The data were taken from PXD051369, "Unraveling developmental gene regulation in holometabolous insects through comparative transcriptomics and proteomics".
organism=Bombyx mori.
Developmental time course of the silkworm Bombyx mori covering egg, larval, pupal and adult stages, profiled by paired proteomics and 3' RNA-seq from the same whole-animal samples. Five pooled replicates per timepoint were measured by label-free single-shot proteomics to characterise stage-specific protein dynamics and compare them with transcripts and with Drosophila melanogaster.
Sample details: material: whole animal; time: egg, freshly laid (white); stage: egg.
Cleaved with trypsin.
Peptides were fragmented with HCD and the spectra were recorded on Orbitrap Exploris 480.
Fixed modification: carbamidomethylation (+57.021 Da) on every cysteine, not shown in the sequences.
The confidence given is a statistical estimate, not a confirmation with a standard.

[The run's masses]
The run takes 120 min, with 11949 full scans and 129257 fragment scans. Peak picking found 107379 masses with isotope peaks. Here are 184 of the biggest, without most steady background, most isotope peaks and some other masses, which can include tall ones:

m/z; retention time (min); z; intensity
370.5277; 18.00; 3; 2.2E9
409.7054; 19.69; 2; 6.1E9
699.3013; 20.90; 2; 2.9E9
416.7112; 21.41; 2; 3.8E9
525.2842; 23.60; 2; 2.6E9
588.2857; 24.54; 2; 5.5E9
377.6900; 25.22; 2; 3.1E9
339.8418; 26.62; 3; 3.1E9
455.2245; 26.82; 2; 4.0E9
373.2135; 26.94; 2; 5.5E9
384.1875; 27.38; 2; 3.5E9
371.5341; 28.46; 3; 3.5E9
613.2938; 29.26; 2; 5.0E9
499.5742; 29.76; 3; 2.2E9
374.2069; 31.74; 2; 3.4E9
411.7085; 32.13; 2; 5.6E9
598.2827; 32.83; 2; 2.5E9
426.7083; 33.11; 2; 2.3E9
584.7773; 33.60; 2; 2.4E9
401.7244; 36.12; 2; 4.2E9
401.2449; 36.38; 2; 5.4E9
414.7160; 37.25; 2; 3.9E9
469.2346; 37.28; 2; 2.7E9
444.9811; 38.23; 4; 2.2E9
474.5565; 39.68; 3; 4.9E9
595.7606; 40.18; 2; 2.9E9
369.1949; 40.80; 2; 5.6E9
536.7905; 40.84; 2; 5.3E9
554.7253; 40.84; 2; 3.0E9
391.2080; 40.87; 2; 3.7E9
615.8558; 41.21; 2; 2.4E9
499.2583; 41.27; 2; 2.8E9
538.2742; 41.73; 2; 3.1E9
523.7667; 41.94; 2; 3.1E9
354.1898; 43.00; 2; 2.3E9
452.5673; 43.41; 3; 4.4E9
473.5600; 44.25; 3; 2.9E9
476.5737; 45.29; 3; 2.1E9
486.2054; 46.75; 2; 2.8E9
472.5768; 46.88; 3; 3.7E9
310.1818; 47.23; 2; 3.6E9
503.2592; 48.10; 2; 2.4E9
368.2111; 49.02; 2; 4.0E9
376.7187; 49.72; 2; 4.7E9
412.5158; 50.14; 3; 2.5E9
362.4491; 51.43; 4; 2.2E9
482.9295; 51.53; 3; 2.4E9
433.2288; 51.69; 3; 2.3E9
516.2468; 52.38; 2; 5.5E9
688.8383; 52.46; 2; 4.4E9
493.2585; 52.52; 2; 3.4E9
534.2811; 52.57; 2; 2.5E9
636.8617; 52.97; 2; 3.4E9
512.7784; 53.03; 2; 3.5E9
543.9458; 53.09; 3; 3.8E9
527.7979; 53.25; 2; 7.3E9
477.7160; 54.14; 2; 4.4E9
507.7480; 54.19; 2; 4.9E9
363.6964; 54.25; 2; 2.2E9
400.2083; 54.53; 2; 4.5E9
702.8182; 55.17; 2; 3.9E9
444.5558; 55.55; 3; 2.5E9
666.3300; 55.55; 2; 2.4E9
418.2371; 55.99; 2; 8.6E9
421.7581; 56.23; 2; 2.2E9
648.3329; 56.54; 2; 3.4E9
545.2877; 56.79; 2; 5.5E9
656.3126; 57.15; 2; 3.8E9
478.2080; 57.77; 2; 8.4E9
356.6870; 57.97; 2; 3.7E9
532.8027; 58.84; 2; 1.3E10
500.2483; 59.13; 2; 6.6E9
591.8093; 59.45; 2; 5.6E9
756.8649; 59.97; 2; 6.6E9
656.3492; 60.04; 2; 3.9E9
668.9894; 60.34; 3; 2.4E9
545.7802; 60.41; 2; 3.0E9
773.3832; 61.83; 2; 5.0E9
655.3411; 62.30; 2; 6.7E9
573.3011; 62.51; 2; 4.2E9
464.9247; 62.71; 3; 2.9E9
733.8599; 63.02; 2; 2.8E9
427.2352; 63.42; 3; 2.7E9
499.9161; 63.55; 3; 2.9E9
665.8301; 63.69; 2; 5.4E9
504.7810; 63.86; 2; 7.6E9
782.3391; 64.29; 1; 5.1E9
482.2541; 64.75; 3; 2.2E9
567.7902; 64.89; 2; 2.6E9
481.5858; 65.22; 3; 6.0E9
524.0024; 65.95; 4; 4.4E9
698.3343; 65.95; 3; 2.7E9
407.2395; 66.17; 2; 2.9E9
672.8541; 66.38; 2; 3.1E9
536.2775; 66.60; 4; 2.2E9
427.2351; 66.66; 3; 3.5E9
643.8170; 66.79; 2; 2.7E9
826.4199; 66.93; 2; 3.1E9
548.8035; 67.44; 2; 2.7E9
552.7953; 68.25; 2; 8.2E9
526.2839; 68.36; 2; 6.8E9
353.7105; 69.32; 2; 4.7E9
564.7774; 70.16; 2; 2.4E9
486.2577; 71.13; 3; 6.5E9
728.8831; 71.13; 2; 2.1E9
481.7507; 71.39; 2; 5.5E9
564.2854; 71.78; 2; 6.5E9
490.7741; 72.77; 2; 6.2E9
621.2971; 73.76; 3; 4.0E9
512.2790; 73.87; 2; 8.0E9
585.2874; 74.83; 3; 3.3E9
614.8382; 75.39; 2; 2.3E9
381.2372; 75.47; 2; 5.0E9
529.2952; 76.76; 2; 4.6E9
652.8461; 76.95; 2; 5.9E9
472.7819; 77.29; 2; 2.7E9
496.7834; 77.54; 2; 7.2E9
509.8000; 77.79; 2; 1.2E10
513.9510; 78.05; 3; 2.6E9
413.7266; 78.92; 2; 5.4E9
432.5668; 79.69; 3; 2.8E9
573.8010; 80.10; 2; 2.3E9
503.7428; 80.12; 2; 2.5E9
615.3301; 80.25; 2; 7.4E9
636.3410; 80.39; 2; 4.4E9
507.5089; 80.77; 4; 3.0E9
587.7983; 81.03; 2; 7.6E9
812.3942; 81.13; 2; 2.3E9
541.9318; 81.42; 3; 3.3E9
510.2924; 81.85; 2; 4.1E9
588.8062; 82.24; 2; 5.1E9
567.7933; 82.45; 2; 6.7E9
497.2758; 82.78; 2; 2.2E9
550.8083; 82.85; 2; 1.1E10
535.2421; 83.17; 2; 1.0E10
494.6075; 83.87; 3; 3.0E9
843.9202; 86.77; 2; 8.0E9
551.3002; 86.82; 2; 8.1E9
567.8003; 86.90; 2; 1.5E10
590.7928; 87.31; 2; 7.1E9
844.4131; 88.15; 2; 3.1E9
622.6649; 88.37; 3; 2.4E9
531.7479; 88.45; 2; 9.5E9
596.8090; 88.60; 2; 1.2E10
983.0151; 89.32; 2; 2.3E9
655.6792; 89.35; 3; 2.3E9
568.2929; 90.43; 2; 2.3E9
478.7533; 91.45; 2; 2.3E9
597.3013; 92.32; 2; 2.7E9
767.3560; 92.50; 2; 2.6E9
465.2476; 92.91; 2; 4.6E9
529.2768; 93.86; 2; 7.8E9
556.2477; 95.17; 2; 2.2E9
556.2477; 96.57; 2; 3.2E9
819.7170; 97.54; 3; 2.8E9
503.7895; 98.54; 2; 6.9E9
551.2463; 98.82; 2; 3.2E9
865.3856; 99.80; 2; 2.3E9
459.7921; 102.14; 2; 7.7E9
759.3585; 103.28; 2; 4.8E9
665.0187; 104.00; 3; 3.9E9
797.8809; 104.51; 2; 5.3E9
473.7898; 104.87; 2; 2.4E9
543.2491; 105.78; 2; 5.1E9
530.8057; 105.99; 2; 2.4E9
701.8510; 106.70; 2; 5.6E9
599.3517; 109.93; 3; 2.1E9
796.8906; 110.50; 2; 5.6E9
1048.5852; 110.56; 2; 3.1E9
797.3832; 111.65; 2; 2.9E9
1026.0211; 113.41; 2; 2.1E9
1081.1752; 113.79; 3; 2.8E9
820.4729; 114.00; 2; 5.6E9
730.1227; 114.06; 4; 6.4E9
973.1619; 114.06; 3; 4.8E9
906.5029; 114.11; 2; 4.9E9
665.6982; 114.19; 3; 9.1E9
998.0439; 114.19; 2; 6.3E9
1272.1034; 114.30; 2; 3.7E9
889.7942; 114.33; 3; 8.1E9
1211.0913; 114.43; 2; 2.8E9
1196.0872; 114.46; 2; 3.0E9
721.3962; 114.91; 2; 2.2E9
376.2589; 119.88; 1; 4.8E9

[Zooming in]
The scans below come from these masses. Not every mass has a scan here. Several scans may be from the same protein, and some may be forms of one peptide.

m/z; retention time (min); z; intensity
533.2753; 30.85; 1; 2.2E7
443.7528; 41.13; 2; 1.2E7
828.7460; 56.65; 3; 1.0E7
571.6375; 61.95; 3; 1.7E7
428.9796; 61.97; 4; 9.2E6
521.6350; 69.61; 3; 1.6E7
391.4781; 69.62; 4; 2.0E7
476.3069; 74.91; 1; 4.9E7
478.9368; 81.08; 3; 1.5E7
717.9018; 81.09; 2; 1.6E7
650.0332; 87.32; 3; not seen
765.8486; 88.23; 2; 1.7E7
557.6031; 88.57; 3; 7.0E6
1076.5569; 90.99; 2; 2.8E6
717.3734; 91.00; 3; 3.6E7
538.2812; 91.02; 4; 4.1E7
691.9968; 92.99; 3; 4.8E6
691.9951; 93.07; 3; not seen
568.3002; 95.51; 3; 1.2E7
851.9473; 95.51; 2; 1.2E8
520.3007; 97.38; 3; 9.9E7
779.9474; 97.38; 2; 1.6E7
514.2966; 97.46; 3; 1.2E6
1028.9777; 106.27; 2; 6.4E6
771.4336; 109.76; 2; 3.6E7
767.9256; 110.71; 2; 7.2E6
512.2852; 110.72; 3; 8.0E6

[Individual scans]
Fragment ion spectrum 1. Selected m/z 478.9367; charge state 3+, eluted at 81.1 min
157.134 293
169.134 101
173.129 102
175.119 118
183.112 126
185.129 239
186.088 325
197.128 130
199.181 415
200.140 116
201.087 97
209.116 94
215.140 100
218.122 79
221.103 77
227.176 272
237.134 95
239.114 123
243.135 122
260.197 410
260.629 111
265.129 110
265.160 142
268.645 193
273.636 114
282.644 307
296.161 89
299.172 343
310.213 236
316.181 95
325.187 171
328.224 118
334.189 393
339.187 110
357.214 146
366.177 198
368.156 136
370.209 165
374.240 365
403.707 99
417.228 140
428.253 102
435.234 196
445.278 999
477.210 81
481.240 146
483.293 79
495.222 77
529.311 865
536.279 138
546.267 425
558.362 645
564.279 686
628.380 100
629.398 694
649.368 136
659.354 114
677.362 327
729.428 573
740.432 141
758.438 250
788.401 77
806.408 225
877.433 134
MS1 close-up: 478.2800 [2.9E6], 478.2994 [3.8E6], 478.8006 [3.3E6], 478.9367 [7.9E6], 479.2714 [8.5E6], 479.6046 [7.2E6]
Labelled peaks:
260.197 → y2
374.240 → y3
445.278 → y4
558.362 → y5
629.398 → y6
758.438 → y7
197.128 → b2
334.189 → b3
435.234 → b4
218.122 → b4++
564.279 → b5
282.644 → b5++
677.362 → b6
339.187 → b6++
806.408 → b7
403.707 → b7++
877.433 → b8
357.214 → y3-NH3
428.253 → y4-NH3
740.432 → y7-H2O
316.181 → b3-H2O
417.228 → b4-H2O
209.116 → b4-H2O++
546.267 → b5-H2O
273.636 → b5-H2O++
659.354 → b6-H2O
788.401 → b7-H2O
169.134 → a2
649.368 → a6
157.134 → int(AL-CO)
185.129 → int(AL)
186.088 → int(AN)
201.087 → int(EA)
215.140 → int(EL-CO)
221.103 → int(HT-H2O)
237.134 → int(VH)
239.114 → int(HT)
243.135 → int(EL)
299.172 → int(LAN)
368.156 → int(HTE)
370.209 → int(ALAN)
481.240 → int(HTEL)
Candidate: PVHTELEALANLK, very strong, 99%
Source protein: Exuperantia (692812, Q2F6A0)

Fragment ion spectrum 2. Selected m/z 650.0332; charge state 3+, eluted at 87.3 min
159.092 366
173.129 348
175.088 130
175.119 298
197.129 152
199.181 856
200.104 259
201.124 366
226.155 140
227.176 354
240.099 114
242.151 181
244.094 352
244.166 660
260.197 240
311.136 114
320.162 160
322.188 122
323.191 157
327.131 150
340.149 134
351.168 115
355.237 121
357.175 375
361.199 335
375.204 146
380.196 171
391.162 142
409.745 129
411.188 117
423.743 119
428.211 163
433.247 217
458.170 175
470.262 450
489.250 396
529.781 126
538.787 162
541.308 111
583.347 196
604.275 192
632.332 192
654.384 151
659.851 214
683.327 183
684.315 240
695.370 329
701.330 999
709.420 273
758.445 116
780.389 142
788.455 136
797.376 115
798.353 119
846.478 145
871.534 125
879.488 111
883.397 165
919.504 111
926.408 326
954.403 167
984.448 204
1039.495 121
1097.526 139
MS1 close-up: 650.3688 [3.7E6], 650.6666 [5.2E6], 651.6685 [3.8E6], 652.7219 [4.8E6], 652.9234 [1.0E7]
Labelled peaks:
260.197 → y2
758.445 → y7
871.534 → y8
709.420 → b6
846.478 → b7
423.743 → b7++
538.787 → b9++
659.851 → b11++
695.370 → b12++
529.781 → b9-H2O++
159.092 → imm. W
Candidate: VWARPVHTELEALANLK with an M+1 precursor, moderate, 80%
Source protein: Exuperantia (692812, Q2F6A0), if the peptide is right

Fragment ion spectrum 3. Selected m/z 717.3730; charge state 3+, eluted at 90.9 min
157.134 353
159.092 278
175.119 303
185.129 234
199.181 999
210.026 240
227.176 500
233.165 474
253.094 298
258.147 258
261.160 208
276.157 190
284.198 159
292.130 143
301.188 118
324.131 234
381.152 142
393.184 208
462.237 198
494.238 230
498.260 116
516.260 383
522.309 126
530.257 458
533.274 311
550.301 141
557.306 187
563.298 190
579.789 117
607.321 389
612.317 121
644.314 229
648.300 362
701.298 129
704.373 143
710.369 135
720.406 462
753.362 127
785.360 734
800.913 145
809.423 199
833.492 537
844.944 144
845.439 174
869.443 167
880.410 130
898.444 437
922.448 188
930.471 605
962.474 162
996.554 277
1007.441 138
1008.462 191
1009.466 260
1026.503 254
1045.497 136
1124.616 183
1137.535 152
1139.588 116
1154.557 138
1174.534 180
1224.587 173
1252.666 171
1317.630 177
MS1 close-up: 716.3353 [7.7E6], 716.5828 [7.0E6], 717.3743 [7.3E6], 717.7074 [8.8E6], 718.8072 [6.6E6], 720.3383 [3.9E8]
Labelled peaks:
276.157 → y2
462.237 → y3
533.274 → y4
648.300 → y5
785.360 → y6
393.184 → y6++
898.444 → y7
1026.503 → y8
1154.557 → y9
1317.630 → y10
800.913 → y13++
869.443 → y14++
962.474 → y16++
227.176 → b2
550.301 → b5
607.321 → b6
720.406 → b7
833.492 → b8
996.554 → b9
1124.616 → b10
1252.666 → b11
809.423 → b14++
844.944 → b15++
258.147 → y2-H2O
1137.535 → y9-NH3
199.181 → a2
522.309 → a5
157.134 → int(LA-CO)
185.129 → int(LA)
253.094 → int(DH)
284.198 → int(GLL)
292.130 → int(YQ)
324.131 → int(ADH)
381.152 → int(ADHG)
494.238 → int(QLHD)
159.092 → imm. W
845.439 → b15++ isotope
Candidate: LLADHGLLYQQLHDAWEK, very strong, 99%
Source protein: Exuperantia (692812, Q2F6A0)

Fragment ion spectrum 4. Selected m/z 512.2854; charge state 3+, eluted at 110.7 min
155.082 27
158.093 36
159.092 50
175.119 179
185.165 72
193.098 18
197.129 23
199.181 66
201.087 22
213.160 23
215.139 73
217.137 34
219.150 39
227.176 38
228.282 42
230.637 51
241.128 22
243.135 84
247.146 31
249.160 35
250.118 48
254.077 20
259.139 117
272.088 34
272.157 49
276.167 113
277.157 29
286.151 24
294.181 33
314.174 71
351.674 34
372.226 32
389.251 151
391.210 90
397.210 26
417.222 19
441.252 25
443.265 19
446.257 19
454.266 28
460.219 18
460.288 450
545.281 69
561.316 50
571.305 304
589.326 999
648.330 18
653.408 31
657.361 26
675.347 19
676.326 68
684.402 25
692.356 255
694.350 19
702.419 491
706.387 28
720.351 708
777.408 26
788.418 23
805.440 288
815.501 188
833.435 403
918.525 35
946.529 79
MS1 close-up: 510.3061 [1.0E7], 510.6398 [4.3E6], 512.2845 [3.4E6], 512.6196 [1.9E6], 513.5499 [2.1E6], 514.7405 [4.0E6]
Labelled peaks:
175.119 → y1
276.167 → y2
389.251 → y3
460.288 → y4
589.326 → y5
702.419 → y6
815.501 → y7
391.210 → b3
720.351 → b6
833.435 → b7
417.222 → b7++
158.093 → y1-NH3
259.139 → y2-NH3
372.226 → y3-NH3
443.265 → y4-NH3
684.402 → y6-H2O
571.305 → b5-H2O
286.151 → b5-H2O++
351.674 → b6-H2O++
692.356 → a6
805.440 → a7
197.129 → int(LT-H2O)
199.181 → int(LL-CO)
201.087 → int(EA)
215.139 → int(LT)
227.176 → int(LL)
243.135 → int(LE)
314.174 → int(LEA)
Candidate: RFSPTMLLEALTR, very strong, 99%
Source protein: Exuperantia (692812, Q2F6A0)

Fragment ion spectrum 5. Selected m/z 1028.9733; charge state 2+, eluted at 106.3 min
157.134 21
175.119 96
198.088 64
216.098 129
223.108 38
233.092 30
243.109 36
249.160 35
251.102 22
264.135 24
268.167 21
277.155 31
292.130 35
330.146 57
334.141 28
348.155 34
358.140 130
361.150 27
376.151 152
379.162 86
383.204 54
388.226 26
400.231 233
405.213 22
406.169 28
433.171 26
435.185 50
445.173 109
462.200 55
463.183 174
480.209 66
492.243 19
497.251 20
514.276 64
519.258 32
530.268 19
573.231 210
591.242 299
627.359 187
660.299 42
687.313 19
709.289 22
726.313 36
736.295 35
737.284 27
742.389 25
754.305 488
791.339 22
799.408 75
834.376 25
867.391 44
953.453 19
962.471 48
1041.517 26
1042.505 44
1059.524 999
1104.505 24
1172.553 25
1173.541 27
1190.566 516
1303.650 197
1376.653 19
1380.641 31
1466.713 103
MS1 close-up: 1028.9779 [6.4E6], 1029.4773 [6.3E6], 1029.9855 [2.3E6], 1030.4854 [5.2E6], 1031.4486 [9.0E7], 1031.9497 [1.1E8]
Labelled peaks:
175.119 → y1
400.231 → y4
514.276 → y5
627.359 → y6
742.389 → y7
799.408 → y8
962.471 → y9
1059.524 → y10
530.268 → y10++
1190.566 → y11
1303.650 → y12
1466.713 → y13
376.151 → b3
463.183 → b4
591.242 → b5
754.305 → b6
867.391 → b7
383.204 → y4-NH3
497.251 → y5-NH3
1041.517 → y10-H2O
1042.505 → y10-NH3
1172.553 → y11-H2O
1173.541 → y11-NH3
358.140 → b3-H2O
445.173 → b4-H2O
573.231 → b5-H2O
736.295 → b6-H2O
737.284 → b6-NH3
348.155 → a3
726.313 → a6
198.088 → int(SQ-H2O)
216.098 → int(SQ)
223.108 → int(YS-CO)
233.092 → int(YS-H2O)
249.160 → int(YI-CO)
251.102 → int(YS)
264.135 → int(QY-CO)
277.155 → int(YI)
292.130 → int(QY)
361.150 → int(YSQ-H2O)
379.162 → int(YSQ)
405.213 → int(QYI)
433.171 → int(PYGD)
480.209 → int(TYSQ)
492.243 → int(SQYI)
660.299 → int(PYGDLN)
Candidate: (pyro)-QTYSQYIMPYGDLNPGAR, very strong, 99%
Source protein: Exuperantia (692812, Q2F6A0)

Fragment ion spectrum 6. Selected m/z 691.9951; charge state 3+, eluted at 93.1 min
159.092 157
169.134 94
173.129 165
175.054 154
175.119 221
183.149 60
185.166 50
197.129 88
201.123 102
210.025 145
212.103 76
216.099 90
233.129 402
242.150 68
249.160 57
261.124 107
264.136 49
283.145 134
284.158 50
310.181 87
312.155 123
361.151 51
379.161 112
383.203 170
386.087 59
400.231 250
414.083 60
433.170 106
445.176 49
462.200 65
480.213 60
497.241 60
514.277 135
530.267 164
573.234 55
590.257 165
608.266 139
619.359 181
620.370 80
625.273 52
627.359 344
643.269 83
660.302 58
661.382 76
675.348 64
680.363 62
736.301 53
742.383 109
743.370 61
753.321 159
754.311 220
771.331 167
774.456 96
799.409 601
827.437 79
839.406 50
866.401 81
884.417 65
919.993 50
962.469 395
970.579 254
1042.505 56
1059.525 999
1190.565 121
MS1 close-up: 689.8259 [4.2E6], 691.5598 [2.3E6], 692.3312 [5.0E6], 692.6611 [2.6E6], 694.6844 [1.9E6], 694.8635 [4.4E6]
Relative to scan 5, this peptide measures about 17.03 Da heavier. The peaks in common include scan 5's y5, y6, y7, y8, y9, y10, y10++ and y11. Moved by the same mass: that scan's b4 to 480.213, b5 to 608.266, b6 to 771.331, b7 to 884.417.
Labelled peaks:
175.119 → y1
400.231 → y4
514.277 → y5
627.359 → y6
742.383 → y7
799.409 → y8
962.469 → y9
1059.525 → y10
530.267 → y10++
1190.565 → y11
480.213 → b4
608.266 → b5
771.331 → b6
884.417 → b7
383.203 → y4-NH3
1042.505 → y10-NH3
212.103 → b2-H2O
462.200 → b4-H2O
590.257 → b5-H2O
753.321 → b6-H2O
754.311 → b6-NH3
866.401 → b7-H2O
216.099 → int(SQ)
233.129 → int(PY-CO)
261.124 → int(PY)
361.151 → int(YSQ-H2O)
379.161 → int(YSQ)
433.170 → int(PYGD)
660.302 → int(PYGDLN)
Candidate: QTYSQYIMPYGDLNPGAR, very strong, 99%
Source protein: Exuperantia (692812, Q2F6A0)

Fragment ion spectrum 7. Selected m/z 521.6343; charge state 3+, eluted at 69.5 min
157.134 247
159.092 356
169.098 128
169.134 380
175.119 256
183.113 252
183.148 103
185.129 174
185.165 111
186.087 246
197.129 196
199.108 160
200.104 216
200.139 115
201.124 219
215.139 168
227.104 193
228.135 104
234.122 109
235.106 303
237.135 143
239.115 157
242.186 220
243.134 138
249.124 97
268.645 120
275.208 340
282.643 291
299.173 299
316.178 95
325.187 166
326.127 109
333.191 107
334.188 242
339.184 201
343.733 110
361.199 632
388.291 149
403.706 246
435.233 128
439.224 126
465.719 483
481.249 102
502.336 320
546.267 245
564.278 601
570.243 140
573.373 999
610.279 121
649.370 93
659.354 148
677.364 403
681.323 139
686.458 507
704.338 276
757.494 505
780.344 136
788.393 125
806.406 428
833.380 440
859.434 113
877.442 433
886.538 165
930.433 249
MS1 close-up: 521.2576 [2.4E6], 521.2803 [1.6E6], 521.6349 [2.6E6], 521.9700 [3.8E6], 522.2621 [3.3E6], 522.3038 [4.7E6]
Against scan 1, this peptide measures about 128.09 Da heavier. The peaks in common include that scan's b4, b5, b5++, b6, b6++, b7, b7++ and b8. Moved by the same mass: that scan's y2 to 388.291 (y3 here), y3 to 502.336 (y4 here), y4 to 573.373 (y5 here), y5 to 686.458 (y6 here), y6 to 757.494 (y7 here).
Labelled peaks:
275.208 → y2
388.291 → y3
502.336 → y4
573.373 → y5
686.458 → y6
343.733 → y6++
757.494 → y7
886.538 → y8
197.129 → b2
334.188 → b3
435.233 → b4
564.278 → b5
282.643 → b5++
677.364 → b6
339.184 → b6++
806.406 → b7
403.706 → b7++
877.442 → b8
439.224 → b8++
316.178 → b3-H2O
546.267 → b5-H2O
659.354 → b6-H2O
788.393 → b7-H2O
859.434 → b8-H2O
169.134 → a2
649.370 → a6
157.134 → int(AL-CO)
185.129 → int(AL)
186.087 → int(AN)
200.139 → int(NL-CO)
215.139 → int(EL-CO)
228.135 → int(NL)
237.135 → int(VH)
239.115 → int(HT)
242.186 → int(LK)
243.134 → int(EL)
299.173 → int(LAN)
Candidate: PVHTELEALANLKK, very strong, 99%
Source protein: Exuperantia (692812, Q2F6A0)

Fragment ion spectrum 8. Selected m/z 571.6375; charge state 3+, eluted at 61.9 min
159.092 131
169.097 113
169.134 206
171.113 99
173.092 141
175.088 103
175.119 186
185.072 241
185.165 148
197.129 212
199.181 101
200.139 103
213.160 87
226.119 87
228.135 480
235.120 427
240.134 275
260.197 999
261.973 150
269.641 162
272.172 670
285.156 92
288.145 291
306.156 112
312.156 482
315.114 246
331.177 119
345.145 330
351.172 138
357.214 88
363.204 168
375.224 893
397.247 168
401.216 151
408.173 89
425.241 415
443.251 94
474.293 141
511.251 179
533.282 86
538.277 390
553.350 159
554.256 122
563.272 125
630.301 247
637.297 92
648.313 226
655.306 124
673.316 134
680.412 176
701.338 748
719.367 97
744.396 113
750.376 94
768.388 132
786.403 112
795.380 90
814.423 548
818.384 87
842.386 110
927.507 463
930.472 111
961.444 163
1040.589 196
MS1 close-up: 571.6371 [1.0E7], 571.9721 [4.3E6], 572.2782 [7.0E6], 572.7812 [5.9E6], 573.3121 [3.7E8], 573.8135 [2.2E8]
Labelled peaks:
175.119 → y1
272.172 → y2
401.216 → y3
538.277 → y4
269.641 → y4++
701.338 → y5
351.172 → y5++
814.423 → y6
927.507 → y7
1040.589 → y8
673.316 → b7
786.403 → b8
240.134 → b2-H2O
655.306 → b7-H2O
768.388 → b8-H2O
357.214 → int(GSVI)
Candidate: EKGDGSVILIYHEPR, very strong, 99%
Source protein: Exuperantia (692812, Q2F6A0)

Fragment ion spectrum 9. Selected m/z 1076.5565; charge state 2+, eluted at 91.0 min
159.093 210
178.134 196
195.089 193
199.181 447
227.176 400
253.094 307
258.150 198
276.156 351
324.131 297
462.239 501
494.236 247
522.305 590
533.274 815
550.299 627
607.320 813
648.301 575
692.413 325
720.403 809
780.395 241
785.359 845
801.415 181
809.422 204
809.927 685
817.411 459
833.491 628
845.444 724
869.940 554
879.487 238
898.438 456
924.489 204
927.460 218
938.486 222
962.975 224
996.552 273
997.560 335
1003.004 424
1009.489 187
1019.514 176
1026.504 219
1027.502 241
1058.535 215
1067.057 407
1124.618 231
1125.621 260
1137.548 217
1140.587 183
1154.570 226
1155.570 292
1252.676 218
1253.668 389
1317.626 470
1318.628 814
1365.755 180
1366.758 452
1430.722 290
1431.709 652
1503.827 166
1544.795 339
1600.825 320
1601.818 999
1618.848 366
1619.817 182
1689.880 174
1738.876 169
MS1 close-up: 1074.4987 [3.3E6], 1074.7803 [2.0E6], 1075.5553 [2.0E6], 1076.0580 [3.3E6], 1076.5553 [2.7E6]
Labelled peaks:
276.156 → y2
462.239 → y3
533.274 → y4
648.301 → y5
785.359 → y6
898.438 → y7
1026.504 → y8
1154.570 → y9
1317.626 → y10
1430.722 → y11
1600.825 → y13
227.176 → b2
550.299 → b5
607.320 → b6
720.403 → b7
833.491 → b8
996.552 → b9
1124.618 → b10
1252.676 → b11
1365.755 → b12
809.422 → b14++
1009.489 → y8-NH3
1137.548 → y9-NH3
199.181 → a2
522.305 → a5
692.413 → a7
1067.057 → parent-NH3++
195.089 → int(HG)
253.094 → int(DH)
324.131 → int(ADH)
494.236 → int(QLHD)
159.093 → imm. W
809.927 → b14++ isotope
997.560 → b9 isotope
1027.502 → y8 isotope
1125.621 → b10 isotope
1155.570 → y9 isotope
1318.628 → y10 isotope
1366.758 → b12 isotope
1601.818 → y13 isotope
Candidate: LLADHGLLYQQLHDAWEK with an M+2 precursor, strong, 85%; or LLADHGLLYQ(deam)QLHDAWEK with an M+1 precursor, very weak, 5%; or LLADHGLLYQQ(deam)LHDAWEK with an M+1 precursor, very weak, 5%
Source protein: Exuperantia (692812, Q2F6A0)

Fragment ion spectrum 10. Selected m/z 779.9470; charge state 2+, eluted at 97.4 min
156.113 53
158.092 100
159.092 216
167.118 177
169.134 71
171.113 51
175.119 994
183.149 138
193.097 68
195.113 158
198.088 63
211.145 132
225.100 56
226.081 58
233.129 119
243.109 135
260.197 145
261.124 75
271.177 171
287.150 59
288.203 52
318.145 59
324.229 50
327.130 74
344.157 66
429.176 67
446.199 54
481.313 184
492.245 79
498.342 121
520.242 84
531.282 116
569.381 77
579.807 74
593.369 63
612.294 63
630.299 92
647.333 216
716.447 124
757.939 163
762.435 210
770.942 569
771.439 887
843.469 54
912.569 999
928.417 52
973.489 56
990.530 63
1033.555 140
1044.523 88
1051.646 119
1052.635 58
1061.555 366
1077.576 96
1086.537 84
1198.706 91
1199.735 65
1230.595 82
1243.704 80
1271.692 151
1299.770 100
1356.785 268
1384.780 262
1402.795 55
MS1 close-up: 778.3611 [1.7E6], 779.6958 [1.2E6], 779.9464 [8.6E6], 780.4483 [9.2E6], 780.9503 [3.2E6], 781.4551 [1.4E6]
Labelled peaks:
175.119 → y1
288.203 → y2
498.342 → y4
569.381 → y5
716.447 → y6
912.569 → y8
243.109 → b2
344.157 → b3
647.333 → b5
1061.555 → b9
531.282 → b9++
579.807 → b10++
1271.692 → b11
1384.780 → b12
158.092 → y1-NH3
271.177 → y2-NH3
481.313 → y4-NH3
1051.646 → y9-NH3
1198.706 → y10-NH3
1299.770 → y11-NH3
225.100 → b2-H2O
226.081 → b2-NH3
327.130 → b3-NH3
630.299 → b5-NH3
973.489 → b8-NH3
1044.523 → b9-NH3
1033.555 → a9
1243.704 → a11
1356.785 → a12
770.942 → parent-H2O++
771.439 → parent-NH3++
183.149 → int(PL-CO)
211.145 → int(PL)
324.229 → int(PLL)
Candidate: QNTFRPVFAPLLR, very strong, 99%
Source protein: Exuperantia (692812, Q2F6A0)

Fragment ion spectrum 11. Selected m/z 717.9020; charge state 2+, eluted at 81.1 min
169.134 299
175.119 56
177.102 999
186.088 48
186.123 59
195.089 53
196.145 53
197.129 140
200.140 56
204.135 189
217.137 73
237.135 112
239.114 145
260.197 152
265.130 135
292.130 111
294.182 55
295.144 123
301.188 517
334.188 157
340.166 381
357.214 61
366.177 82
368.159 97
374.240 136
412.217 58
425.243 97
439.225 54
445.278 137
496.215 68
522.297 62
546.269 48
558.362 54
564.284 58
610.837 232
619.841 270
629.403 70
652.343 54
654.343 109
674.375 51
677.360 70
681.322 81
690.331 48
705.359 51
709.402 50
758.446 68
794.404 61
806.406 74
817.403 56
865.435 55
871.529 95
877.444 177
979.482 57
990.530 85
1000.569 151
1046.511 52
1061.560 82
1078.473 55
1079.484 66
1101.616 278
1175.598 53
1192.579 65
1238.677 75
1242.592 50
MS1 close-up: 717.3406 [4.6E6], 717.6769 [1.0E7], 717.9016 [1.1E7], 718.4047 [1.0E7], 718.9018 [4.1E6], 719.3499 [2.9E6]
Same neutral mass as scan 1, in a different charge state and at about the same time. Recurring here: that scan's b7, b8, y2, y3, y4, y5, y6 and y7.
Labelled peaks:
260.197 → y2
374.240 → y3
445.278 → y4
558.362 → y5
629.403 → y6
758.446 → y7
871.529 → y8
1000.569 → y9
1101.616 → y10
1238.677 → y11
619.841 → y11++
197.129 → b2
334.188 → b3
564.284 → b5
677.360 → b6
806.406 → b7
877.444 → b8
439.225 → b8++
990.530 → b9
1061.560 → b10
1175.598 → b11
357.214 → y3-NH3
610.837 → y11-H2O++
546.269 → b5-H2O
169.134 → a2
186.088 → int(AN)
237.135 → int(VH)
239.114 → int(HT)
368.159 → int(HTE)
Candidate: PVHTELEALANLK, very strong, 99%
Source protein: Exuperantia (692812, Q2F6A0)

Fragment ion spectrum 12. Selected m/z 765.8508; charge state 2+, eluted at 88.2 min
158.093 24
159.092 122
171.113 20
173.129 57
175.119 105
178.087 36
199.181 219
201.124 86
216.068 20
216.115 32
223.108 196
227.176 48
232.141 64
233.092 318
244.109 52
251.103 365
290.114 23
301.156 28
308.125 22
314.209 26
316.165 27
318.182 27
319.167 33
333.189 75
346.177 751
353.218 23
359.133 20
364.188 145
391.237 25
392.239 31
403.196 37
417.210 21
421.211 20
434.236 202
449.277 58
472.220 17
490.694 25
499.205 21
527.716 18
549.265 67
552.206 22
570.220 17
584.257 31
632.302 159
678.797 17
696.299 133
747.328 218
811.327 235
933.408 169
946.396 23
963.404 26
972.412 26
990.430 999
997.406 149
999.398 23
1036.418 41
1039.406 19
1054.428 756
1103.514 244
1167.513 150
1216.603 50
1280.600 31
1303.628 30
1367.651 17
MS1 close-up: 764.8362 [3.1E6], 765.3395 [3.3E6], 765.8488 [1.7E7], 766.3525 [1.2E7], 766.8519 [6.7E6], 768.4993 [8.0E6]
Labelled peaks:
175.119 → y1
232.141 → y2
333.189 → y3
434.236 → y4
549.265 → y5
696.299 → y6
811.327 → y7
997.406 → y8
499.205 → y8++
1054.428 → y9
527.716 → y9++
1167.513 → y10
584.257 → y10++
1280.600 → y11
251.103 → b2
364.188 → b3
158.093 → y1-NH3
316.165 → y3-NH3
417.210 → y4-NH3
632.302 → y6-CH4SO
747.328 → y7-CH4SO
933.408 → y8-CH4SO
490.694 → y8-NH3++
990.430 → y9-CH4SO
1036.418 → y9-H2O
1103.514 → y10-CH4SO
1216.603 → y11-CH4SO
1303.628 → y12-CH4SO
233.092 → b2-H2O
346.177 → b3-H2O
223.108 → a2
171.113 → int(IG)
173.129 → int(SL-CO)
199.181 → int(LI-CO)
201.124 → int(SL)
216.115 → int(GW-CO)
227.176 → int(LI)
244.109 → int(GW)
314.209 → int(SLI)
359.133 → int(GWD)
472.220 → int(IGWD)
159.092 → imm. W
Candidate: YSLIGWDM(ox)DTTGR, very strong, 99%
Source protein: Exuperantia (692812, Q2F6A0)

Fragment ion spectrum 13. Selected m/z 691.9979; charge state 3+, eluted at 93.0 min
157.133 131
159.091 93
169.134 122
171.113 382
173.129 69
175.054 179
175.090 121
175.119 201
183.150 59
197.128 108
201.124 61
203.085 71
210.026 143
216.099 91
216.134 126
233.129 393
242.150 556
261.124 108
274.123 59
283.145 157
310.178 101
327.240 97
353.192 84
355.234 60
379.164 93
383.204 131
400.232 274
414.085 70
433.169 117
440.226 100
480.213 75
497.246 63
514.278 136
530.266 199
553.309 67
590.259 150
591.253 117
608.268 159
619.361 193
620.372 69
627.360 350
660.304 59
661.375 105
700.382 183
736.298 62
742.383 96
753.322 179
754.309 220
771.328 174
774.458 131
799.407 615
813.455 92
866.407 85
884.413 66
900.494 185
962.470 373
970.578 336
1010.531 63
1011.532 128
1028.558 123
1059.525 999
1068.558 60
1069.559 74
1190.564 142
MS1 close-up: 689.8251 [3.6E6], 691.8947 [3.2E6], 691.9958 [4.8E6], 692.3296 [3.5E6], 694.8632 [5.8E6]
Same precursor as scan 6 and at about the same time. Recurring here: scan 6's y5, y6, y7, y8, y9, y10, y10++ and y11.
Labelled peaks:
175.119 → y1
400.232 → y4
514.278 → y5
627.360 → y6
742.383 → y7
799.407 → y8
962.470 → y9
1059.525 → y10
530.266 → y10++
1190.564 → y11
480.213 → b4
608.268 → b5
771.328 → b6
884.413 → b7
383.204 → y4-NH3
497.246 → y5-NH3
590.259 → b5-H2O
753.322 → b6-H2O
754.309 → b6-NH3
866.407 → b7-H2O
216.099 → int(SQ)
233.129 → int(PY-CO)
261.124 → int(PY)
379.164 → int(YSQ)
433.169 → int(PYGD)
660.304 → int(PYGDLN)
Candidate: QTYSQYIMPYGDLNPGAR, very strong, 99%
Source protein: Exuperantia (692812, Q2F6A0)

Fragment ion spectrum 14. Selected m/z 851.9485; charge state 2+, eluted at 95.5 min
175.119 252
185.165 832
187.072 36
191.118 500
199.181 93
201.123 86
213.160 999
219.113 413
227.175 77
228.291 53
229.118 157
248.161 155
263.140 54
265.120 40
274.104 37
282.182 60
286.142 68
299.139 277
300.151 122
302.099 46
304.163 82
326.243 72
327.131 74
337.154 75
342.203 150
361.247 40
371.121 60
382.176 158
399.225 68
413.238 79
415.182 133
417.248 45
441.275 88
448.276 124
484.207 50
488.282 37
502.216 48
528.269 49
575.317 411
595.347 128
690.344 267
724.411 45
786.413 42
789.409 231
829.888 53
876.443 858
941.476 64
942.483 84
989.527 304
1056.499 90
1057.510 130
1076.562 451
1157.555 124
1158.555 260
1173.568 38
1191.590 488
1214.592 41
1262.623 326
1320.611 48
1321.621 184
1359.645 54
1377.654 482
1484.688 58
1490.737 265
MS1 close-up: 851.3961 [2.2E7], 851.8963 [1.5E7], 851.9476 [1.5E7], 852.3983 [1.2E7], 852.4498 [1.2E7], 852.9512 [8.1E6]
Labelled peaks:
175.119 → y1
304.163 → y2
417.248 → y3
488.282 → y4
575.317 → y5
690.344 → y6
789.409 → y7
876.443 → y8
989.527 → y9
1076.562 → y10
1191.590 → y11
1262.623 → y12
1377.654 → y13
1490.737 → y14
213.160 → b2
326.243 → b3
441.275 → b4
1173.568 → y11-H2O
1359.645 → y13-H2O
185.165 → a2
187.072 → int(DA)
199.181 → int(LL-CO)
201.123 → int(SL)
227.175 → int(LL)
229.118 → int(LD)
274.104 → int(ADS)
302.099 → int(DAD)
342.203 → int(LLD)
413.238 → int(LLDA)
415.182 → int(LDAD)
Candidate: VLLDADSLSVDSAIER, very strong, 99%
Source protein: Exuperantia (692812, Q2F6A0)

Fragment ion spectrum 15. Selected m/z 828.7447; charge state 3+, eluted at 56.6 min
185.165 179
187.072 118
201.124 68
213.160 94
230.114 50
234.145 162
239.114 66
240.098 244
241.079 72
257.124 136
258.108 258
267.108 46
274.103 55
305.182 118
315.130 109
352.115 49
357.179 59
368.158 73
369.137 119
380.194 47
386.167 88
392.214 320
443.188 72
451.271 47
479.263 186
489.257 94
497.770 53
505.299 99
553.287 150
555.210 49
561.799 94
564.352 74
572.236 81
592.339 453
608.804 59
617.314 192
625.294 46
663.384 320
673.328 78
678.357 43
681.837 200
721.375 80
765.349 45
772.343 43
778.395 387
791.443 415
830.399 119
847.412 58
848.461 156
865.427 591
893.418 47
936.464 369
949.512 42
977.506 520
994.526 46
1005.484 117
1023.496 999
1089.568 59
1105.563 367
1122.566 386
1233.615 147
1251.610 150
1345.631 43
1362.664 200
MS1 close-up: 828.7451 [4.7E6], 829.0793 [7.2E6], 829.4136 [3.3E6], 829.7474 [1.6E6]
Labelled peaks:
234.145 → y2
305.182 → y3
392.214 → y4
505.299 → y5
721.375 → y7
778.395 → y8
865.427 → y9
936.464 → y10
1023.496 → y11
1122.566 → y12
1251.610 → y13
213.160 → b2
479.263 → b4
663.384 → b6
791.443 → b7
848.461 → b8
977.506 → b9
489.257 → b9++
1105.563 → b10
553.287 → b10++
1233.615 → b11
617.314 → b11++
1362.664 → b12
681.837 → b12++
1005.484 → y11-H2O
608.804 → b11-NH3++
1345.631 → b12-NH3
673.328 → b12-NH3++
185.165 → a2
949.512 → a9
187.072 → int(GE)
201.124 → int(SL)
230.114 → int(EQ-CO)
239.114 → int(EH-CO)
240.098 → int(EQ-H2O)
257.124 → int(QQ)
258.108 → int(EQ)
267.108 → int(EH)
274.103 → int(SGE)
315.130 → int(QGE)
357.179 → int(QEV)
368.158 → int(EQQ-H2O)
380.194 → int(EHL)
386.167 → int(EQQ)
443.188 → int(QGEQ)
Candidate: IVEHLAQGEQQEVSASGESLSASK, very strong, 99%
Source protein: Exuperantia (692812, Q2F6A0)

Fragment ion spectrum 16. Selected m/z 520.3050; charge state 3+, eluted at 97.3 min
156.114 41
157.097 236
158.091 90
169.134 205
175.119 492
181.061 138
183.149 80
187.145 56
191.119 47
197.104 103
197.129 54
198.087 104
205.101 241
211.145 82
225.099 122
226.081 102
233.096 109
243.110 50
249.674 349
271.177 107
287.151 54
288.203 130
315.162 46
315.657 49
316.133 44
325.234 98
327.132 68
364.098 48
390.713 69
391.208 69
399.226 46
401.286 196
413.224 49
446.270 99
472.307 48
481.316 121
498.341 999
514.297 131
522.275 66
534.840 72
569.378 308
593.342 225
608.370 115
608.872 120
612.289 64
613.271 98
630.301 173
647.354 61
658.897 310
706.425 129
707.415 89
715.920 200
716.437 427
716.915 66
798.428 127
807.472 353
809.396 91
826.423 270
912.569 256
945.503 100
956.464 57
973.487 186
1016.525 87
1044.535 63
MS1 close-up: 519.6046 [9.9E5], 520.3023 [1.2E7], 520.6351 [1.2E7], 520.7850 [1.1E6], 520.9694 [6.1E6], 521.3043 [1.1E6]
Same neutral mass as scan 10, in a different charge state and at about the same time. Shared peaks include that scan's b2, y1, y2, y4, y5 and y8.
Labelled peaks:
175.119 → y1
288.203 → y2
401.286 → y3
498.341 → y4
249.674 → y4++
569.378 → y5
912.569 → y8
534.840 → y9++
608.370 → y10++
658.897 → y11++
715.920 → y12++
243.110 → b2
158.091 → y1-NH3
271.177 → y2-NH3
481.316 → y4-NH3
225.099 → b2-H2O
226.081 → b2-NH3
327.132 → b3-NH3
630.301 → b5-NH3
315.162 → b5-H2O++
315.657 → b5-NH3++
826.423 → b7-NH3
413.224 → b7-H2O++
973.487 → b8-NH3
1044.535 → b9-NH3
522.275 → b9-H2O++
514.297 → parent-H2O+++
169.134 → int(PV-CO)
183.149 → int(PL-CO)
197.129 → int(PV)
211.145 → int(PL)
608.872 → y10++ isotope
Candidate: QNTFRPVFAPLLR, strong, 90%
Source protein: Exuperantia (692812, Q2F6A0)
Further peaks fit a co-eluting peptide: TMTLFSALR (2+), giving b2 233.096, y4 446.270, y5 593.342, y6 706.425, y7 807.472

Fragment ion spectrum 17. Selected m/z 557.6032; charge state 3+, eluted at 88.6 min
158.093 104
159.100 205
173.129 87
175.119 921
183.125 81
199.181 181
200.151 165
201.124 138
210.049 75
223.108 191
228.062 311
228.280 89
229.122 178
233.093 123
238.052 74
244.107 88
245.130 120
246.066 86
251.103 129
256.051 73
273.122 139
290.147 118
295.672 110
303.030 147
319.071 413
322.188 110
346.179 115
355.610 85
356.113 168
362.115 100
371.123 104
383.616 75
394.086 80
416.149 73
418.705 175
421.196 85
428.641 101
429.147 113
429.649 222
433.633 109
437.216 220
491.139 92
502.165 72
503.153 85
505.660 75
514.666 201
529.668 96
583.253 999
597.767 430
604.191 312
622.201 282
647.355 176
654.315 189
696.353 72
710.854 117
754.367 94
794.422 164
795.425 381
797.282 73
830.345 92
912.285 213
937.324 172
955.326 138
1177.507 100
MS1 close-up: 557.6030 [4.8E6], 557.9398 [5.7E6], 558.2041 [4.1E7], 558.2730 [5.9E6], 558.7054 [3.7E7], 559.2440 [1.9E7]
Relative to scan 12, this peptide measures about 140.10 Da heavier. Recurring here: that scan's b2 and y1. Shifted by that mass, divided by the ion's charge: scan 12's y9++ to 597.767 (y10++ here), y10++ to 654.315 (y11++ here).
Labelled peaks:
175.119 → y1
295.672 → y5++
418.705 → y7++
597.767 → y10++
654.315 → y11++
710.854 → y12++
754.367 → y13++
251.103 → b2
158.093 → y1-NH3
1177.507 → y10-NH3
233.093 → b2-H2O
346.179 → b3-H2O
223.108 → a2
Candidate: YSLIGWDMDTTGRR, very strong, 99%
Source protein: Exuperantia (692812, Q2F6A0)

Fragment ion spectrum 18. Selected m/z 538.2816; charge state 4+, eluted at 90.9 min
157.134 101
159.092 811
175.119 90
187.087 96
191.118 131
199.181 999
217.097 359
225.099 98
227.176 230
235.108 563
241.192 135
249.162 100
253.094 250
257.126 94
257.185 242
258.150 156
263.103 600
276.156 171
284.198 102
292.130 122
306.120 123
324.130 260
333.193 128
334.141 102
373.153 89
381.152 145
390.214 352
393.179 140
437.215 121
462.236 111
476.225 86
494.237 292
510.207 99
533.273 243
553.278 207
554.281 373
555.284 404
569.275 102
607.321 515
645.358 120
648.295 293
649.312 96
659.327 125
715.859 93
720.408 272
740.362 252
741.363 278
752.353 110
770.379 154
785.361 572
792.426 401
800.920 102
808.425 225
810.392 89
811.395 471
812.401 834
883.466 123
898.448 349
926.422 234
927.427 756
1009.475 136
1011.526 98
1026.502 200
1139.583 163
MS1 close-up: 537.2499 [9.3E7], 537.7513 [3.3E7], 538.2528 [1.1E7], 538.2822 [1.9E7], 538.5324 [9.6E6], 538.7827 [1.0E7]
Same neutral mass as scan 3, in a different charge state and at about the same time. Shared peaks include scan 3's y3, y4, y5, y6, y6++, y7, y8 and y13++.
Labelled peaks:
276.156 → y2
462.236 → y3
533.273 → y4
648.295 → y5
785.361 → y6
393.179 → y6++
898.448 → y7
1026.502 → y8
715.859 → y11++
800.920 → y13++
227.176 → b2
607.321 → b6
720.408 → b7
1009.475 → y8-NH3
569.275 → y9-NH3++
199.181 → a2
284.198 → int(GLL)
324.130 → int(ADH)
373.153 → int(DAW)
381.152 → int(ADHG)
437.215 → int(LADH)
494.237 → int(QLHD)
510.207 → int(HDAW)
159.092 → imm. W
Candidate: LLADHGLLYQQLHDAWEK, very strong, 99%
Source protein: Exuperantia (692812, Q2F6A0)
Further peaks fit a co-eluting peptide: FDAWYGWK (2+), giving b2 263.103, y2 333.193, b3 334.141, y3 390.214, y4 553.278, y6 810.392

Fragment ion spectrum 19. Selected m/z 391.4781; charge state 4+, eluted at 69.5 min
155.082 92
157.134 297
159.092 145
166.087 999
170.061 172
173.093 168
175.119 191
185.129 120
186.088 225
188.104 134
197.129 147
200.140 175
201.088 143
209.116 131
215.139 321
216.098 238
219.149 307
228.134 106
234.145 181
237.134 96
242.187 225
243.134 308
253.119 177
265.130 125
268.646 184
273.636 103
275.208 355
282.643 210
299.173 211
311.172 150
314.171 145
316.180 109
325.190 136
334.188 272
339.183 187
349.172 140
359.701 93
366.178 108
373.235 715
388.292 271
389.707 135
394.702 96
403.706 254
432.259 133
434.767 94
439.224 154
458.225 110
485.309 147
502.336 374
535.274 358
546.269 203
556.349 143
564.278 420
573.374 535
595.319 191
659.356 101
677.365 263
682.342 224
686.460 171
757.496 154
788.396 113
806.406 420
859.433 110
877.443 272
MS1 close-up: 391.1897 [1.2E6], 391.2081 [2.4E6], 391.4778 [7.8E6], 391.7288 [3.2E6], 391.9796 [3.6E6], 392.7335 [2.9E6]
Same neutral mass as scan 7, in a different charge state and at about the same time. Shared peaks include that scan's b8, b8++, y2, y3, y4, y5, y6 and y7.
Labelled peaks:
275.208 → y2
388.292 → y3
502.336 → y4
573.374 → y5
686.460 → y6
757.496 → y7
197.129 → b2
334.188 → b3
564.278 → b5
282.643 → b5++
677.365 → b6
339.183 → b6++
806.406 → b7
403.706 → b7++
877.443 → b8
439.224 → b8++
485.309 → y4-NH3
556.349 → y5-NH3
434.767 → y8-H2O++
316.180 → b3-H2O
209.116 → b4-H2O++
546.269 → b5-H2O
273.636 → b5-H2O++
659.356 → b6-H2O
788.396 → b7-H2O
394.702 → b7-H2O++
859.433 → b8-H2O
157.134 → int(AL-CO)
173.093 → int(EA-CO)
185.129 → int(AL)
186.088 → int(AN)
200.140 → int(NL-CO)
201.088 → int(EA)
215.139 → int(EL-CO)
228.134 → int(NL)
237.134 → int(VH)
242.187 → int(LK)
243.134 → int(EL)
299.173 → int(LAN)
314.171 → int(LEA)
Candidate: PVHTELEALANLKK, very strong, 99%
Source protein: Exuperantia (692812, Q2F6A0)

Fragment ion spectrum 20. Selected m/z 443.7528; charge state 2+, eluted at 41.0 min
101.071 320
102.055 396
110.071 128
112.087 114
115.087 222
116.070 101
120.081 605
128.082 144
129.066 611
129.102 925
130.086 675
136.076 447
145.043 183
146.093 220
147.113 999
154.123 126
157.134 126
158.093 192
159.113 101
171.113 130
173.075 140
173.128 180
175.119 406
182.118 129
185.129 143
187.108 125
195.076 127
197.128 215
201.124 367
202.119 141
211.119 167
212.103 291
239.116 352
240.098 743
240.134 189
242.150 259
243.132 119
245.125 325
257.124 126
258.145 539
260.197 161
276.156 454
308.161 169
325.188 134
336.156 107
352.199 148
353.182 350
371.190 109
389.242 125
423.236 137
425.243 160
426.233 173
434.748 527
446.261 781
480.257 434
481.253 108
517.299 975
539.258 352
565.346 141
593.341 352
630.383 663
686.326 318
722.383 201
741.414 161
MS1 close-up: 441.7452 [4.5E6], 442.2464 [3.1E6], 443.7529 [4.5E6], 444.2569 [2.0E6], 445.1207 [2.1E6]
Labelled peaks:
147.113 → y1
276.156 → y2
389.242 → y3
446.261 → y4
517.299 → y5
630.383 → y6
257.124 → b2
129.102 → y1-H2O
130.086 → y1-NH3
258.145 → y2-H2O
741.414 → y7-NH3
239.116 → b2-H2O
240.098 → b2-NH3
352.199 → b3-H2O
353.182 → b3-NH3
423.236 → b4-H2O
480.257 → b5-H2O
593.341 → b6-H2O
722.383 → b7-H2O
101.071 → a1
434.748 → parent-H2O++
129.066 → int(AG)
157.134 → int(LA-CO)
171.113 → int(GL)
185.129 → int(LA)
242.150 → int(QL)
243.132 → int(LE)
371.190 → int(AGLE)
102.055 → imm. E
Candidate: QQLAGLEK, very strong, 99%
Source protein: Exuperantia (692812, Q2F6A0)

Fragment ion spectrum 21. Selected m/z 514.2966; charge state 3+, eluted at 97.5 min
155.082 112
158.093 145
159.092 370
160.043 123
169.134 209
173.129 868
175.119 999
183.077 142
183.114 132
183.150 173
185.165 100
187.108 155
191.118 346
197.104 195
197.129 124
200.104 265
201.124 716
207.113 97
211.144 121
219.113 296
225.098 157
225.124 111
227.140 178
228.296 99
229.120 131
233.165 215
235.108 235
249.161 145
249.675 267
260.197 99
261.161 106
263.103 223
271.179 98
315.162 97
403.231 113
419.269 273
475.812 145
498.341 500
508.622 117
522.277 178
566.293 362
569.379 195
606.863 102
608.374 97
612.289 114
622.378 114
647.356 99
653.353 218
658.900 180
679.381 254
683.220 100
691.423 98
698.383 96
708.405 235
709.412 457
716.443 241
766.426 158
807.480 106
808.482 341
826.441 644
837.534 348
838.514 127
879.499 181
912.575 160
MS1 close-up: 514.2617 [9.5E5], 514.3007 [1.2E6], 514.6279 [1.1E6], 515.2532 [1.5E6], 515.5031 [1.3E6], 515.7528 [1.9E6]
Labelled peaks:
175.119 → y1
498.341 → y4
249.675 → y4++
569.379 → y5
716.443 → y6
912.575 → y8
608.374 → y10++
315.162 → b5++
522.277 → b9++
158.093 → y1-NH3
271.179 → y2-NH3
225.098 → b2-H2O
612.289 → b5-NH3
508.622 → parent-NH3+++
Candidate: QNT(-h2o)FRPVFAPLLR, weak, 50%
Source protein: Exuperantia (692812, Q2F6A0), if the peptide is right

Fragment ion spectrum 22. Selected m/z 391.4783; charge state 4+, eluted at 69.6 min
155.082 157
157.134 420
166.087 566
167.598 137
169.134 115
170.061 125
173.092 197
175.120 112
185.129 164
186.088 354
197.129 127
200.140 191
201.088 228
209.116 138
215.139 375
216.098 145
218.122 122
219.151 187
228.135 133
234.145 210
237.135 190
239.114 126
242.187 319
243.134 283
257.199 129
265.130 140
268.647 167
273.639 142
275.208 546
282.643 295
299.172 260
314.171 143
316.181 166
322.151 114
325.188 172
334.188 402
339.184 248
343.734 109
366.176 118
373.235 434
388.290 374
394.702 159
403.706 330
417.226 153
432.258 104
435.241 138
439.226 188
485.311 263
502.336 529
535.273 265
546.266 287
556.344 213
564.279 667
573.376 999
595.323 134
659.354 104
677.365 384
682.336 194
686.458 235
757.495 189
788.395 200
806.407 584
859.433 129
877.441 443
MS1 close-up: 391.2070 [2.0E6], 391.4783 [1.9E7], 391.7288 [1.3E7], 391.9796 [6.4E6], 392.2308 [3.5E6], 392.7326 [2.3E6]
The same precursor as scan 19 and at about the same time. The peaks in common include that scan's b8, b8++, y2, y3, y4, y5, y6 and y7.
Labelled peaks:
275.208 → y2
388.290 → y3
502.336 → y4
573.376 → y5
686.458 → y6
343.734 → y6++
757.495 → y7
197.129 → b2
334.188 → b3
167.598 → b3++
435.241 → b4
218.122 → b4++
564.279 → b5
282.643 → b5++
677.365 → b6
339.184 → b6++
806.407 → b7
403.706 → b7++
877.441 → b8
439.226 → b8++
257.199 → y2-H2O
485.311 → y4-NH3
556.344 → y5-NH3
316.181 → b3-H2O
417.226 → b4-H2O
209.116 → b4-H2O++
546.266 → b5-H2O
273.639 → b5-H2O++
659.354 → b6-H2O
788.395 → b7-H2O
394.702 → b7-H2O++
859.433 → b8-H2O
169.134 → a2
157.134 → int(AL-CO)
173.092 → int(EA-CO)
185.129 → int(AL)
186.088 → int(AN)
200.140 → int(NL-CO)
201.088 → int(EA)
215.139 → int(EL-CO)
228.135 → int(NL)
237.135 → int(VH)
239.114 → int(HT)
242.187 → int(LK)
243.134 → int(EL)
299.172 → int(LAN)
314.171 → int(LEA)
Candidate: PVHTELEALANLKK, very strong, 99%
Source protein: Exuperantia (692812, Q2F6A0)

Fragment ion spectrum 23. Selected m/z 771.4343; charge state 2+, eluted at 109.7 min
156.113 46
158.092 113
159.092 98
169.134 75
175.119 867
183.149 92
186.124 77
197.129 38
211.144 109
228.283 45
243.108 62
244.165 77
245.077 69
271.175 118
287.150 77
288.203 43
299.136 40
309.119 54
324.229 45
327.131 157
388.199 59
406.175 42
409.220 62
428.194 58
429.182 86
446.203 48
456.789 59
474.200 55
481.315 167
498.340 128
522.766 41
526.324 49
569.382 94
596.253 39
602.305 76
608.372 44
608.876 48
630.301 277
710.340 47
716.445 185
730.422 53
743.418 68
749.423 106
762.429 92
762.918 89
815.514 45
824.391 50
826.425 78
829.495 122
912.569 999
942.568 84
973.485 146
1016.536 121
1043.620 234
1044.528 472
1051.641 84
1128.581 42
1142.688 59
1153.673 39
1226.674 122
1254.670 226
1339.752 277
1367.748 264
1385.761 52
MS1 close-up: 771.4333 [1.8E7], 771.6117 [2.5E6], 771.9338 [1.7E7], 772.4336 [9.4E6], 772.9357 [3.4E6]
Compared with scan 10, this peptide measures about 17.03 Da lighter. The peaks in common include that scan's y1, y2, y4, y5, y6 and y8. Shifted by that mass, divided by the ion's charge: scan 10's b3 to 327.131, b5 to 630.301, b9 to 1044.528, b9++ to 522.766, b11 to 1254.670.
Labelled peaks:
175.119 → y1
288.203 → y2
498.340 → y4
569.382 → y5
716.445 → y6
815.514 → y7
912.569 → y8
456.789 → y8++
608.372 → y10++
327.131 → b3
474.200 → b4
630.301 → b5
826.425 → b7
973.485 → b8
1044.528 → b9
522.766 → b9++
1254.670 → b11
1367.748 → b12
158.092 → y1-NH3
271.175 → y2-NH3
481.315 → y4-NH3
1051.641 → y9-NH3
526.324 → y9-NH3++
309.119 → b3-H2O
299.136 → a3
446.203 → a4
602.305 → a5
1016.536 → a9
1226.674 → a11
1339.752 → a12
762.429 → parent-H2O++
762.918 → parent-NH3++
169.134 → int(PV-CO)
183.149 → int(PL-CO)
197.129 → int(PV)
211.144 → int(PL)
324.229 → int(PLL)
608.876 → y10++ isotope
Candidate: (pyro)-QNTFRPVFAPLLR, very strong, 99%
Source protein: Exuperantia (692812, Q2F6A0)

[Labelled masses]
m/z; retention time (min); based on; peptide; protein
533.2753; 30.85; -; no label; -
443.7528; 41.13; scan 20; QQLAGLEK; Exuperantia (Q2F6A0)
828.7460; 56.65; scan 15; IVEHLAQGEQQEVSASGESLSASK; Exuperantia (Q2F6A0)
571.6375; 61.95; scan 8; EKGDGSVILIYHEPR; Exuperantia (Q2F6A0)
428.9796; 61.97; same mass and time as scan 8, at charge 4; EKGDGSVILIYHEPR; Exuperantia (Q2F6A0)
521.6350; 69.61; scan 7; PVHTELEALANLKK; Exuperantia (Q2F6A0)
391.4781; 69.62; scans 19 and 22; PVHTELEALANLKK; Exuperantia (Q2F6A0)
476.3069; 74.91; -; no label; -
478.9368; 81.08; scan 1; PVHTELEALANLK; Exuperantia (Q2F6A0)
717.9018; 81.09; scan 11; PVHTELEALANLK; Exuperantia (Q2F6A0)
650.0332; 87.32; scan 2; VWARPVHTELEALANLK with an M+1 precursor (uncertain); Exuperantia (Q2F6A0), if the peptide is right
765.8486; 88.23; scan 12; YSLIGWDM(ox)DTTGR; Exuperantia (Q2F6A0)
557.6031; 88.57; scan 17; YSLIGWDMDTTGRR; Exuperantia (Q2F6A0)
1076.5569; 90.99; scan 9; LLADHGLLYQQLHDAWEK with an M+2 precursor; Exuperantia (Q2F6A0)
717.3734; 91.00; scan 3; LLADHGLLYQQLHDAWEK; Exuperantia (Q2F6A0)
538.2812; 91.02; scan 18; LLADHGLLYQQLHDAWEK; Exuperantia (Q2F6A0)
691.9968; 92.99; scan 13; QTYSQYIMPYGDLNPGAR; Exuperantia (Q2F6A0)
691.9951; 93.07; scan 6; QTYSQYIMPYGDLNPGAR; Exuperantia (Q2F6A0)
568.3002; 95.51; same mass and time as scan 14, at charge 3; VLLDADSLSVDSAIER; Exuperantia (Q2F6A0)
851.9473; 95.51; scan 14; VLLDADSLSVDSAIER; Exuperantia (Q2F6A0)
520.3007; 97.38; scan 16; QNTFRPVFAPLLR; Exuperantia (Q2F6A0)
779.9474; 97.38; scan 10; QNTFRPVFAPLLR; Exuperantia (Q2F6A0)
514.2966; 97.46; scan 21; QNT(-h2o)FRPVFAPLLR (only a guess); Exuperantia (Q2F6A0), if the peptide is right
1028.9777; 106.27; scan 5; (pyro)-QTYSQYIMPYGDLNPGAR; Exuperantia (Q2F6A0)
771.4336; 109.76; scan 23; (pyro)-QNTFRPVFAPLLR; Exuperantia (Q2F6A0)
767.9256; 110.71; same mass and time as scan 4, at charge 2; RFSPTMLLEALTR; Exuperantia (Q2F6A0)
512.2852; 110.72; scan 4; RFSPTMLLEALTR; Exuperantia (Q2F6A0)

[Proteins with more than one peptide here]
- Scans 1, 3, 4, 5, 6, 7, 8, 9, 10, 11, 12, 13, 14, 15, 16, 17, 18, 19, 20, 22 and 23: 12 peptides of Exuperantia (692812, Q2F6A0). These scans cover residues 36-49, 64-81, 125-152, 192-207, 214-237, 249-262, 267-279 and 294-319 of its 413 residues. Scans 2 and 21 may belong here too.